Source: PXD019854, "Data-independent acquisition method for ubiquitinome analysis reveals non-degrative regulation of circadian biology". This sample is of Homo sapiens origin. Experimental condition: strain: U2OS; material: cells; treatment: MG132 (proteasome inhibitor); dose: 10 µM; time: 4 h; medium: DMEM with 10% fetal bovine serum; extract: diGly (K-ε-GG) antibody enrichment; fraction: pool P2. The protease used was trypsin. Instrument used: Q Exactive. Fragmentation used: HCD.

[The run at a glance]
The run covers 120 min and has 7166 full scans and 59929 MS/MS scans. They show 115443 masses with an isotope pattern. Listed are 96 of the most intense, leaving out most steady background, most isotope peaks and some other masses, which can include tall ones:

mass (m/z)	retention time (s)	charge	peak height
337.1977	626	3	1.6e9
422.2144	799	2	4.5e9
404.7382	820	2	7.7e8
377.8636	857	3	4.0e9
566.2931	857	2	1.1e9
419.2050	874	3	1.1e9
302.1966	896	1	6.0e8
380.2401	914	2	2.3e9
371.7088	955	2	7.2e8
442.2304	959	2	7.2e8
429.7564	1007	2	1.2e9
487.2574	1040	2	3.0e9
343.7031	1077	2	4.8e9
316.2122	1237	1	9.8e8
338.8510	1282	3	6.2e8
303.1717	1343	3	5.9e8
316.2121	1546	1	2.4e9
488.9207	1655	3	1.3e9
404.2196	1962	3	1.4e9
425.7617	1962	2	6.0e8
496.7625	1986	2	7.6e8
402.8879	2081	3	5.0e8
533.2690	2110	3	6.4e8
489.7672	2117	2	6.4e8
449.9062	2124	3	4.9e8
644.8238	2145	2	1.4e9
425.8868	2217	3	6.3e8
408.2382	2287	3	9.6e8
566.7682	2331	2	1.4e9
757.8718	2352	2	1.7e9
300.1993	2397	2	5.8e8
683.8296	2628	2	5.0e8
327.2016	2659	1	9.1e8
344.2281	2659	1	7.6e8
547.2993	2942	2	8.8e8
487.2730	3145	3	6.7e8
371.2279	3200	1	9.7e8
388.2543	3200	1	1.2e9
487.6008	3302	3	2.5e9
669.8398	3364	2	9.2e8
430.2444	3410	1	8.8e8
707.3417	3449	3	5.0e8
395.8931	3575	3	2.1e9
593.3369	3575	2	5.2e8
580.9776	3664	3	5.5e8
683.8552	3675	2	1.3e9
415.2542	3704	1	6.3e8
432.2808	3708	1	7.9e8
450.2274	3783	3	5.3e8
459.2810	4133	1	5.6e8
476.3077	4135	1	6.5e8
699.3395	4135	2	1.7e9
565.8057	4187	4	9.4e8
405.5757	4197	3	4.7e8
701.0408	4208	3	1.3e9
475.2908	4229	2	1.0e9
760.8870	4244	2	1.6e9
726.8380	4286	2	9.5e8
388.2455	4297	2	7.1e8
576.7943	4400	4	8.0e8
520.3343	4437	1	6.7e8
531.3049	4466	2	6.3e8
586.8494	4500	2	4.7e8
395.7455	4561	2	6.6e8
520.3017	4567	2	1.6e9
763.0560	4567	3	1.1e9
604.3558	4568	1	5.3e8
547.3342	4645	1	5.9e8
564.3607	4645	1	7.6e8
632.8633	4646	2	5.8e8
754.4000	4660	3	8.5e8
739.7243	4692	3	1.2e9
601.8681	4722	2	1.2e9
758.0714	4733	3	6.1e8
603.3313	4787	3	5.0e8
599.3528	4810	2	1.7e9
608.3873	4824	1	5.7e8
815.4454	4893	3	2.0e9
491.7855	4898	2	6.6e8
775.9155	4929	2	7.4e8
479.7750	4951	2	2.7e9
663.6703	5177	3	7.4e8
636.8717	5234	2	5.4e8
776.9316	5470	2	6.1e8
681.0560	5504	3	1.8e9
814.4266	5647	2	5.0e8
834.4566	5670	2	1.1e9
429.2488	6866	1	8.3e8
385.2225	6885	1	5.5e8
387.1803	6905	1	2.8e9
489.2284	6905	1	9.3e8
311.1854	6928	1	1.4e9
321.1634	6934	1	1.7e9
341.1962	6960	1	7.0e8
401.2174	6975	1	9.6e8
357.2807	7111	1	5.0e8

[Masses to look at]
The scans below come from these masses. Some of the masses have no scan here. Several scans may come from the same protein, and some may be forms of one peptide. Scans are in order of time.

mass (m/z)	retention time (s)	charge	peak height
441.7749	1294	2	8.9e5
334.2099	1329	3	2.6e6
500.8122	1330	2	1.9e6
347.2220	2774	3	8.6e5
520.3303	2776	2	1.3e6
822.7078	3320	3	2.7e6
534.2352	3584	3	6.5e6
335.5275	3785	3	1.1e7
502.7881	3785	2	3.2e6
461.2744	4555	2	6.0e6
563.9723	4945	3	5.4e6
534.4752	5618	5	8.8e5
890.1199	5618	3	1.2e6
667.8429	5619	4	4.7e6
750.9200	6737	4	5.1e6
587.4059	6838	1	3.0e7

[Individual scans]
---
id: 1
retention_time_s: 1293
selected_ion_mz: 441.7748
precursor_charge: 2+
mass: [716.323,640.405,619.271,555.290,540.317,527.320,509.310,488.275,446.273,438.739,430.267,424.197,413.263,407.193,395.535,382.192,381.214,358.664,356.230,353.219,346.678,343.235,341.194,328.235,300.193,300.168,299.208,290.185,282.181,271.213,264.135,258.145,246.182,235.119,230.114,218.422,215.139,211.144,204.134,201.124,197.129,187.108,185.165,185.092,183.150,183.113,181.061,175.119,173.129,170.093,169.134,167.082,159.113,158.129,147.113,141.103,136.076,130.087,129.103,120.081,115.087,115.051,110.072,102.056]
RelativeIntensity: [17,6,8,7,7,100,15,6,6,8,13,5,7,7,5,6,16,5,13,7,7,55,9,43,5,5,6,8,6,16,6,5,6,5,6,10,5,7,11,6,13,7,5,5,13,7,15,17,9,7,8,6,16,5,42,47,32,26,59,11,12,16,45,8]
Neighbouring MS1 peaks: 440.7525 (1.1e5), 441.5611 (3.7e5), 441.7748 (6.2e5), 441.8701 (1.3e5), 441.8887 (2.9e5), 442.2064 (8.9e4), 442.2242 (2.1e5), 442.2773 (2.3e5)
Likeliest peptide: K[GG]IPSPVK - 0.99
Fragment assignments: 129.10 [y1-H2O], 130.09 [y1-NH3], 147.11 [y1], 246.18 [y2], 328.24 [a2], 343.24 [y3], 356.23 [b2], 381.21 [internal PSPV], 430.27 [y4], 509.31 [y5-H2O], 527.32 [y5], 540.32 [b4], 640.41 [y6]

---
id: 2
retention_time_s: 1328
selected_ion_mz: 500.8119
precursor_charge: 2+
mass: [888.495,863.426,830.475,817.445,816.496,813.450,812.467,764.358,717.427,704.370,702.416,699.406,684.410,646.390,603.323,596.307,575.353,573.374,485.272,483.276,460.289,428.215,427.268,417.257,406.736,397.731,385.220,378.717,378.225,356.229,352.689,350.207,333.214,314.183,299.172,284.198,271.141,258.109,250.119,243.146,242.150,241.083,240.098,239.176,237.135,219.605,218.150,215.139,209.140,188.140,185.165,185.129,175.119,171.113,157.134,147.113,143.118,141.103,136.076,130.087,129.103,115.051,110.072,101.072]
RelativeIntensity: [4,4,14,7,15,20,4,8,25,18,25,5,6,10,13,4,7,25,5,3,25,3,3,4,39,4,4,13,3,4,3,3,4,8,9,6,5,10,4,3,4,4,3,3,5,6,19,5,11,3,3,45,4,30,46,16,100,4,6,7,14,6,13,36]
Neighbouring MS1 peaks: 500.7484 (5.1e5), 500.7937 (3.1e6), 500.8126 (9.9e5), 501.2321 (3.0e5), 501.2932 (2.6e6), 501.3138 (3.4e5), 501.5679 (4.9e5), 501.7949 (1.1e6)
Likeliest peptide: ALVAAK[GG]SVK - 0.99
Fragment assignments: 129.10 [y1-H2O], 130.09 [y1-NH3], 147.11 [y1], 157.13 [a2], 185.13 [b2], 242.15 [internal VAA], 284.20 [b3], 333.21 [y3], 378.23 [b7++], 385.22 [internal AAK[GG]], 575.35 [y4], 646.39 [y5], 717.43 [y6], 816.50 [y7]

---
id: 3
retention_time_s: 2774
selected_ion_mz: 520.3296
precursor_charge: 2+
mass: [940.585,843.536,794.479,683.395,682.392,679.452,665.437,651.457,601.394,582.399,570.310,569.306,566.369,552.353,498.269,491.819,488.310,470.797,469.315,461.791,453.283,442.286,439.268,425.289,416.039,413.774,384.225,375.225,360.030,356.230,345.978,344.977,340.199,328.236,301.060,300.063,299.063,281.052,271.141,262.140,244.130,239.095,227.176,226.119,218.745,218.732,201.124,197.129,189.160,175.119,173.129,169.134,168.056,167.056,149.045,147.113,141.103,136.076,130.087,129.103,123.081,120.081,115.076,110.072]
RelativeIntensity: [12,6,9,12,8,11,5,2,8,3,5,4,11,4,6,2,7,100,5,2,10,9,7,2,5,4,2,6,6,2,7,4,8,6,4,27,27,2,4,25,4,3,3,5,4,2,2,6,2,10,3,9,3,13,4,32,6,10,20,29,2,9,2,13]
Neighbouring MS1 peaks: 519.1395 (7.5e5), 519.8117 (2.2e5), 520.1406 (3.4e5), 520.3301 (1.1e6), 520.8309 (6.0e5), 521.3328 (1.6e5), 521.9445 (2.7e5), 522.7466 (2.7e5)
Likeliest peptide: VPK[GG]ILIDK - 0.99
Fragment assignments: 129.10 [y1-H2O], 130.09 [y1-NH3], 147.11 [y1], 169.13 [a2], 197.13 [b2], 227.18 [internal IL], 244.13 [y2-H2O], 262.14 [y2], 328.24 [internal K[GG]I-CO], 340.20 [internal PK[GG]], 356.23 [internal K[GG]I], 375.23 [y3], 439.27 [b3], 453.28 [internal PK[GG]I], 461.79 [y7-H2O++], 469.32 [internal K[GG]IL], 470.80 [y7++], 488.31 [y4], 552.35 [b4], 566.37 [internal PK[GG]IL], 582.40 [internal K[GG]ILI], 601.39 [y5], 665.44 [b5], 679.45 [internal PK[GG]ILI], 794.48 [internal PK[GG]ILID], 843.54 [y6], 940.59 [y7]

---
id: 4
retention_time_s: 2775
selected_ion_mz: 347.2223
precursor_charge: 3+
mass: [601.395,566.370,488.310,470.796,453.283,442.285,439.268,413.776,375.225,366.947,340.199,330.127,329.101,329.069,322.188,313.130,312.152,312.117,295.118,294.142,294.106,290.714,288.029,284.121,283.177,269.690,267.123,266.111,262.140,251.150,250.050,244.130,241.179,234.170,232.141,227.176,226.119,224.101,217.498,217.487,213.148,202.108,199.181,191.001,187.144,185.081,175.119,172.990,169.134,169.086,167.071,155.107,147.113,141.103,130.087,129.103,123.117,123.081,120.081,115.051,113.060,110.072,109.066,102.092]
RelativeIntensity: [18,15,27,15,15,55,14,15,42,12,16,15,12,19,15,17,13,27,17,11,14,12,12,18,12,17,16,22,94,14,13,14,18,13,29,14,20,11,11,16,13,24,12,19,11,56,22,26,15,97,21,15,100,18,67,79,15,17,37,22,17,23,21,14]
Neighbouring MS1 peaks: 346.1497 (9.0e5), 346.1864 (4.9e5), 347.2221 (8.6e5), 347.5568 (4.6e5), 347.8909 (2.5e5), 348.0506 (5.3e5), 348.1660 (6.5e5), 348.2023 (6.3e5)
Same neutral mass as scan 3, at another charge and at about the same time. Recurring here: scan 3's b3, y1, y2, y3, y4, y5 and y7++.
Likeliest peptide: VPK[GG]ILIDK - 0.99
Fragment assignments: 129.10 [y1-H2O], 130.09 [y1-NH3], 147.11 [y1], 169.13 [a2], 244.13 [y2-H2O], 262.14 [y2], 375.23 [y3], 439.27 [b3], 453.28 [internal PK[GG]I], 470.80 [y7++], 488.31 [y4], 566.37 [internal PK[GG]IL], 601.40 [y5]

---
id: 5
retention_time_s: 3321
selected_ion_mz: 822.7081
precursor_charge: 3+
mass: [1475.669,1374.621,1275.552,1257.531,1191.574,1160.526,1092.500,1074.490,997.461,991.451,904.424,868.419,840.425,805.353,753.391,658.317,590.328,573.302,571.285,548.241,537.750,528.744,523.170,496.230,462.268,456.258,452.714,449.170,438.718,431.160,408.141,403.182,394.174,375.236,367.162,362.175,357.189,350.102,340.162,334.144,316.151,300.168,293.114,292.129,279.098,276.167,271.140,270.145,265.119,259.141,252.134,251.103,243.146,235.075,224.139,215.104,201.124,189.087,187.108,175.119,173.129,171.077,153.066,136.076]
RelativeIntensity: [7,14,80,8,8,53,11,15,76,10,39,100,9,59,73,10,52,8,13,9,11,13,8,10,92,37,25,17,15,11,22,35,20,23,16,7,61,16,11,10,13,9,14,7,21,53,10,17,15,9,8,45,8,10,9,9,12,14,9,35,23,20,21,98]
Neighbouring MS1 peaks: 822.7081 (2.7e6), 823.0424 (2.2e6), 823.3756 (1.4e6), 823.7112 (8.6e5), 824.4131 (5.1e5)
Likeliest peptide: NK[GG]VDSM[Oxidation]VSTVDYEDYQSVTR - 0.99
Fragment assignments: 136.08 [immonium Y], 171.08 [internal ST-H2O], 173.13 [internal TV-CO], 175.12 [y1], 187.11 [internal VS], 189.09 [internal ST], 201.12 [internal TV], 215.10 [internal VD], 235.08 [internal SM[Oxidation]], 251.10 [internal DY-CO], 259.14 [y2-NH3], 265.12 [internal YE-CO], 276.17 [y2], 279.10 [internal DY], 292.13 [internal YQ], 293.11 [internal YE], 316.15 [internal TVD], 334.14 [internal SM[Oxidation]V], 340.16 [b2-NH3], 350.10 [internal DSM[Oxidation]], 357.19 [b2], 375.24 [y3], 394.17 [b6-H2O++], 403.18 [b6++], 408.14 [internal DYE], 449.17 [internal VDSM[Oxidation]], 452.71 [b7++], 456.26 [b3], 462.27 [y4], 496.23 [b8++], 523.17 [internal DYED], 537.75 [b9-H2O++], 571.29 [b4], 573.30 [y5-NH3], 590.33 [y5], 658.32 [b5], 753.39 [y6], 805.35 [b6], 840.43 [b7-CH4SO], 868.42 [y7], 904.42 [b7], 991.45 [b8], 997.46 [y8], 1074.49 [b9-H2O], 1092.50 [b9], 1160.53 [y9], 1191.57 [b10], 1257.53 [y10-H2O], 1275.55 [y10], 1374.62 [y11], 1475.67 [y12]

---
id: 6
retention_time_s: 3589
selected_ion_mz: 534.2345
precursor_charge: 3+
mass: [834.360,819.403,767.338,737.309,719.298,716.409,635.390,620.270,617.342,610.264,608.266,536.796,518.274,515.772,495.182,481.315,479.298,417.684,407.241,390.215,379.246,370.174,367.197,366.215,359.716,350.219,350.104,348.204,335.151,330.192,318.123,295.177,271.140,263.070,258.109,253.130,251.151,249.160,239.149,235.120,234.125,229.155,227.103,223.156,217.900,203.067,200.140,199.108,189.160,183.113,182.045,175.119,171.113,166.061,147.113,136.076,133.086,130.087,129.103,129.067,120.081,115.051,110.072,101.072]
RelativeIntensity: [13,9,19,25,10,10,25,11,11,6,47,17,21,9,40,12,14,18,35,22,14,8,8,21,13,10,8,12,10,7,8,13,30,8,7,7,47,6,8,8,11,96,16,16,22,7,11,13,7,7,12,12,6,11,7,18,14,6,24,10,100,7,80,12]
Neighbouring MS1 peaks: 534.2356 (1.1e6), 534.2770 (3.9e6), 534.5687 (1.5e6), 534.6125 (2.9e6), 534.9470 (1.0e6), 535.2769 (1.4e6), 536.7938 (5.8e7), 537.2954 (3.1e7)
Likeliest peptide: FK[GG]DDFPELC[Carbamidomethyl]C[Carbamidomethyl]R - 0.99
Fragment assignments: 120.08 [immonium F], 175.12 [y1], 318.12 [y2-NH3], 335.15 [y2], 390.22 [b2], 417.68 [y6++], 495.18 [y3], 608.27 [y4], 620.27 [b4], 719.30 [y5-H2O], 737.31 [y5], 767.34 [b5], 834.36 [y6]

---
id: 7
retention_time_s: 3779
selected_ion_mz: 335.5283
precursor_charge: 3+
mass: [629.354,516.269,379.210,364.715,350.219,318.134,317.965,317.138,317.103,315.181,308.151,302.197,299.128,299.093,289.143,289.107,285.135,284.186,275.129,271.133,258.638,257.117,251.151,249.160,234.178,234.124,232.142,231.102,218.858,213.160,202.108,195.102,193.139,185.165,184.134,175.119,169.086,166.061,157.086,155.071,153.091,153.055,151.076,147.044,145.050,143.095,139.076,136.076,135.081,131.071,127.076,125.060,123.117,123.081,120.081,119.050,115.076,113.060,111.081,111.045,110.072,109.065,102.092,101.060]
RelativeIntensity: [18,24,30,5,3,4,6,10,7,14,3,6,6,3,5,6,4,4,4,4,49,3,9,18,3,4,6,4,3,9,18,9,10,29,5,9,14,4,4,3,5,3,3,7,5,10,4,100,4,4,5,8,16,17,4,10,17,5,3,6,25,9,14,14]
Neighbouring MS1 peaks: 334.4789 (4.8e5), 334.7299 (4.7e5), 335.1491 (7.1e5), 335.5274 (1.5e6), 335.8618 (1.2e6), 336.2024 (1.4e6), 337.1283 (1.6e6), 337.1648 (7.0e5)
Likeliest peptide: YIVLHFGR - 0.99
Fragment assignments: 110.07 [immonium H], 120.08 [immonium F], 136.08 [immonium Y], 175.12 [y1], 185.17 [internal IV-CO], 213.16 [internal IV], 232.14 [y2], 249.16 [a2], 251.15 [internal LH], 258.64 [y4++], 285.14 [internal HF], 315.18 [y5++], 350.22 [internal VLH], 364.72 [y6++], 379.21 [y3], 516.27 [y4], 629.35 [y5]

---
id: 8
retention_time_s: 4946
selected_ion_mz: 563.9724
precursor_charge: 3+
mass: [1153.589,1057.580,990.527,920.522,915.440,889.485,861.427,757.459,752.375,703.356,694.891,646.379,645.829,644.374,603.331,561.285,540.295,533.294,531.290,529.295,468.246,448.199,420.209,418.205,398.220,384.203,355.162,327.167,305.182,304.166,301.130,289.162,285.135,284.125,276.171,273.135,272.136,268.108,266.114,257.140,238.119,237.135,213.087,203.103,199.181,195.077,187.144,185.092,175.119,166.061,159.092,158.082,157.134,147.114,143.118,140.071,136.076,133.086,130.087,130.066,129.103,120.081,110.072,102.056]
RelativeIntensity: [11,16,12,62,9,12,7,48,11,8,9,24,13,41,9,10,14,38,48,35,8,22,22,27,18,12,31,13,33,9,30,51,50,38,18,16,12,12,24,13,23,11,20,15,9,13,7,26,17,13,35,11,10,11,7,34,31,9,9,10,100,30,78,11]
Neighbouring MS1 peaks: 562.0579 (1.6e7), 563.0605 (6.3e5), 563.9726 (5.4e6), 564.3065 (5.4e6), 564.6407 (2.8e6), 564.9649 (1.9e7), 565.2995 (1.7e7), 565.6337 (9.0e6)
Likeliest peptide: ETAAIFHYLIIENR - 0.99
Fragment assignments: 102.06 [a1], 110.07 [immonium H], 120.08 [immonium F], 136.08 [immonium Y], 175.12 [y1], 203.10 [a2], 213.09 [b2-H2O], 257.14 [y4-H2O++], 272.14 [y2-NH3], 273.14 [internal HY-CO], 284.13 [b3-H2O], 285.14 [internal FH], 289.16 [y2], 301.13 [internal HY], 355.16 [b4-H2O], 398.22 [internal IFH], 418.21 [y3], 448.20 [internal FHY], 468.25 [b5-H2O], 529.30 [y8++], 531.29 [y4], 561.29 [internal IFHY], 644.37 [y5], 694.89 [y11++], 752.38 [b7-H2O], 757.46 [y6], 915.44 [b8-H2O], 920.52 [y7], 1057.58 [y8]

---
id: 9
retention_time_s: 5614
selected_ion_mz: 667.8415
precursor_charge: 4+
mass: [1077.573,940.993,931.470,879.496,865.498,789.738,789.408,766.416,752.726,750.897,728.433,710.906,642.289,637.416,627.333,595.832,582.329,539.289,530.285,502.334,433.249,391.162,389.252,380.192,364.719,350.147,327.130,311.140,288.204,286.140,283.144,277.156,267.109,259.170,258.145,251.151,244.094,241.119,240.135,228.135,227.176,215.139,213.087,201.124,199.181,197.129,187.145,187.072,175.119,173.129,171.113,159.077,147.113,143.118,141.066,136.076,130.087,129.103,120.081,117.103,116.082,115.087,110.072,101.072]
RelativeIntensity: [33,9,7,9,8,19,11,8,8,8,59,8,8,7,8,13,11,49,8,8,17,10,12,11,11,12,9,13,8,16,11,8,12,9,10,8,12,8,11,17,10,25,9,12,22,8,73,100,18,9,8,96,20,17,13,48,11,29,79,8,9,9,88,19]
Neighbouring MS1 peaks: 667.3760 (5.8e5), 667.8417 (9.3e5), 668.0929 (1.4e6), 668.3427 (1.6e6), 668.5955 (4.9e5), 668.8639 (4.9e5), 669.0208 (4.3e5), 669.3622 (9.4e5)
Likeliest peptide: DAVQDFLHEIYFLPDHPELK[GG]K - 0.99
Fragment assignments: 101.07 [immonium Q], 110.07 [immonium H], 120.08 [immonium F], 129.10 [y1-H2O], 130.09 [y1-NH3], 136.08 [immonium Y], 143.12 [internal AV-CO], 147.11 [y1], 159.08 [a2], 171.11 [internal AV], 187.07 [b2], 213.09 [internal PD], 228.14 [internal VQ], 244.09 [internal QD], 251.15 [internal LH], 258.15 [a3], 267.11 [internal HE], 277.16 [internal IY], 283.14 [internal YF-CO], 286.14 [b3], 311.14 [internal YF], 350.15 [internal PDH], 364.72 [y5++], 380.19 [internal LHE], 389.25 [y2], 391.16 [internal QDF], 433.25 [y6++], 502.33 [y3], 530.29 [y8-H2O++], 539.29 [y8++], 582.33 [internal PELK[GG]], 595.83 [y9++], 627.33 [y14+++], 728.43 [y5], 750.90 [y11++], 865.50 [y6], 1077.57 [y8]

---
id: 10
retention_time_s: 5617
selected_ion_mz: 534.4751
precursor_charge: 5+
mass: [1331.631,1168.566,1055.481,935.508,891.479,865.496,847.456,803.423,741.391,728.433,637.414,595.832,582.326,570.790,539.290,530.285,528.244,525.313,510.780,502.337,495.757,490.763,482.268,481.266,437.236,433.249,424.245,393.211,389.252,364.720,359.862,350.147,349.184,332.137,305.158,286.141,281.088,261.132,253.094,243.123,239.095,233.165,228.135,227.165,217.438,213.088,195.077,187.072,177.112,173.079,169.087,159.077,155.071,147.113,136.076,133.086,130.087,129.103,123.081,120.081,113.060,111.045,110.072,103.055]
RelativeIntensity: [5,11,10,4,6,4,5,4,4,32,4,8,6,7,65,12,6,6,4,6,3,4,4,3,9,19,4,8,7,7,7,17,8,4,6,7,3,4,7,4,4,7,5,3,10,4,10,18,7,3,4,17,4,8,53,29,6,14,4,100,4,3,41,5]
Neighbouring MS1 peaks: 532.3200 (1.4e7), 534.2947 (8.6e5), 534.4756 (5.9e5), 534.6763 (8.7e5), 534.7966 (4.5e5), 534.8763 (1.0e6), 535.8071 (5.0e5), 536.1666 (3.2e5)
The same neutral mass as scan 9, at another charge and at about the same time. Recurring here: that scan's y2, y3, y5, y5++, y6, y6++, y8++ and y9++.
Likeliest peptide: DAVQDFLHEIYFLPDHPELK[GG]K - 0.99
Fragment assignments: 110.07 [immonium H], 120.08 [immonium F], 129.10 [y1-H2O], 130.09 [y1-NH3], 136.08 [immonium Y], 147.11 [y1], 159.08 [a2], 187.07 [b2], 213.09 [internal PD], 228.14 [internal VQ], 253.09 [internal DH], 286.14 [b3], 350.15 [internal PDH], 359.86 [y8+++], 364.72 [y5++], 389.25 [y2], 424.25 [y6-H2O++], 433.25 [y6++], 490.76 [y7++], 502.34 [y3], 528.24 [b9++], 530.29 [y8-H2O++], 539.29 [y8++], 582.33 [internal PELK[GG]], 595.83 [y9++], 728.43 [y5], 865.50 [y6], 1055.48 [b9], 1168.57 [b10], 1331.63 [b11]

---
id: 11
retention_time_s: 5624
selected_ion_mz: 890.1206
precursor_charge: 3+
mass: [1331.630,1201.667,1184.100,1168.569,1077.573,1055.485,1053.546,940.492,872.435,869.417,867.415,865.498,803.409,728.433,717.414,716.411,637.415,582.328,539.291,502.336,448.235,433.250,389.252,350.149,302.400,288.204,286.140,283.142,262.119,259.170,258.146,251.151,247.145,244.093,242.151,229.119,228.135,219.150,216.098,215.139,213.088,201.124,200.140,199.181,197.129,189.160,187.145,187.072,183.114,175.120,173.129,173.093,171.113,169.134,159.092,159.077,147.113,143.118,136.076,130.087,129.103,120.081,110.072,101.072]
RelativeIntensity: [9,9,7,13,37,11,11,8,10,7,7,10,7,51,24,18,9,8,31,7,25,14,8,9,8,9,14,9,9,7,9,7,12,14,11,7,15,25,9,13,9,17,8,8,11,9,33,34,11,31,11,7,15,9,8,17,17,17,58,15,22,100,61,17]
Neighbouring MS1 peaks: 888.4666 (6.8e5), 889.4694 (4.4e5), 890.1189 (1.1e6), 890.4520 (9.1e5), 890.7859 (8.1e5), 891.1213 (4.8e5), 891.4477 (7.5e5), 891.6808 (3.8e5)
Same neutral mass as scan 10, at another charge and at about the same time. Recurring here: that scan's b11, y1, y2, y3, y5, y6, y6++ and y8++.
Likeliest peptide: DAVQDFLHEIYFLPDHPELK[GG]K - 0.99
Fragment assignments: 101.07 [immonium Q], 110.07 [immonium H], 120.08 [immonium F], 129.10 [y1-H2O], 130.09 [y1-NH3], 136.08 [immonium Y], 143.12 [internal AV-CO], 147.11 [y1], 159.08 [a2], 171.11 [internal AV], 187.07 [b2], 200.14 [internal VQ-CO], 213.09 [internal PD], 216.10 [internal QD-CO], 228.14 [internal VQ], 244.09 [internal QD], 251.15 [internal LH], 258.15 [a3], 286.14 [b3], 350.15 [internal PDH], 389.25 [y2], 433.25 [y6++], 502.34 [y3], 539.29 [y8++], 582.33 [internal PELK[GG]], 728.43 [y5], 865.50 [y6], 940.49 [y14++], 1055.49 [b9], 1077.57 [y8], 1168.57 [b10], 1331.63 [b11]

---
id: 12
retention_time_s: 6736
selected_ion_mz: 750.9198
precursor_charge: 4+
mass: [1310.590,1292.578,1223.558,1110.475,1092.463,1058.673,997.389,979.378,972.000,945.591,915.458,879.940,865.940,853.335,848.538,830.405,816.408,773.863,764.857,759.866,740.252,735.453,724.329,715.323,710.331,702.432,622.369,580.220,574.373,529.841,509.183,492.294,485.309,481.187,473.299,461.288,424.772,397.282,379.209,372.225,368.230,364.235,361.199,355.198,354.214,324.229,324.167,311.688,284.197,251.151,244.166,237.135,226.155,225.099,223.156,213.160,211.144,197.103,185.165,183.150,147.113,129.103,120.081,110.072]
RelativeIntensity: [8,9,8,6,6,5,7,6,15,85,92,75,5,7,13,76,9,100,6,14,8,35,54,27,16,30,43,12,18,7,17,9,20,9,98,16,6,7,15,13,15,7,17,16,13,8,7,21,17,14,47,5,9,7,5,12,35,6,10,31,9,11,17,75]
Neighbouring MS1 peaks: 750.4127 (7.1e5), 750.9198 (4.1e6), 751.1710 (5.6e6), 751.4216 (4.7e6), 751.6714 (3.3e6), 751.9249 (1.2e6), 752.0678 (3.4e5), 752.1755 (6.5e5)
Likeliest peptide: C[Pyro-carbamidomethyl]LDHAC[Carbamidomethyl]LGSLLSHVIVALLPLIHIQPK - 0.70 or another sequence or form - 0.30
Fragment assignments: 110.07 [immonium H], 129.10 [y1-H2O], 147.11 [y1], 183.15 [internal LP-CO], 185.17 [internal VI-CO], 197.10 [internal SH-CO], 211.14 [internal LP], 213.16 [internal VI], 223.16 [internal IH-CO], 225.10 [internal SH], 226.16 [y2-H2O], 237.14 [internal HV], 244.17 [y2], 251.15 [internal IH], 284.20 [internal IVA], 311.69 [y5++], 324.17 [internal SHV], 324.23 [internal LLP], 354.21 [y3-H2O], 355.20 [y3-NH3], 364.24 [internal LIH], 368.23 [y6++], 372.23 [y3], 379.21 [internal HIQ], 397.28 [internal IVAL], 424.77 [y7++], 461.29 [internal PLIH], 473.30 [y8++], 481.19 [a4], 485.31 [y4], 492.29 [internal IHIQ], 509.18 [b4], 529.84 [y9++], 574.37 [internal PLIHI], 580.22 [b5], 622.37 [y5], 702.43 [internal PLIHIQ], 715.32 [b13-H2O++], 724.33 [b13++], 735.45 [y6], 740.25 [b6], 764.86 [b14-H2O++], 773.86 [b14++], 830.41 [b15++], 848.54 [y7], 853.34 [b7], 879.94 [b16++], 915.46 [b17++], 945.59 [y8], 972.00 [b18++], 979.38 [b9-H2O], 997.39 [b9], 1058.67 [y9], 1092.46 [b10-H2O], 1110.48 [b10], 1223.56 [b11], 1292.58 [b12-H2O], 1310.59 [b12]

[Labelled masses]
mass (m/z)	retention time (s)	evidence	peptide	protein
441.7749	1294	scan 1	K[GG]IPSPVK	ATR
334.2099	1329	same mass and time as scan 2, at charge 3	ALVAAK[GG]SVK	ATR
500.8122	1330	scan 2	ALVAAK[GG]SVK	ATR
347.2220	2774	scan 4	VPK[GG]ILIDK	ATR
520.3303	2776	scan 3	VPK[GG]ILIDK	ATR
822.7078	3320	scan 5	NK[GG]VDSM[Oxidation]VSTVDYEDYQSVTR	ATR
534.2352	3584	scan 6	FK[GG]DDFPELC[Carbamidomethyl]C[Carbamidomethyl]R	ATR
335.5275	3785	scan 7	YIVLHFGR	ATR
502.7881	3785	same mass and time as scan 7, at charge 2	YIVLHFGR	ATR
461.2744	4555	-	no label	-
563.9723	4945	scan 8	ETAAIFHYLIIENR	ATR
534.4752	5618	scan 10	DAVQDFLHEIYFLPDHPELK[GG]K	ATR
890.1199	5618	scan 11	DAVQDFLHEIYFLPDHPELK[GG]K	ATR
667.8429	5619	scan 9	DAVQDFLHEIYFLPDHPELK[GG]K	ATR
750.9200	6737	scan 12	C[Pyro-carbamidomethyl]LDHAC[Carbamidomethyl]LGSLLSHVIVALLPLIHIQPK (uncertain)	ATR, if the peptide is right
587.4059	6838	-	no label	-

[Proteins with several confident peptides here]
- Scans 1, 2, 3, 4, 5, 6, 7, 8, 9, 10 and 11: 8 peptides of Serine/threonine-protein kinase ATR (ATR, Q13535). These scans cover residues 688-695, 773-779, 913-921, 1184-1194, 1229-1263, 1612-1631 and 2067-2074 of its 2644 residues. Scan 12 may belong here too.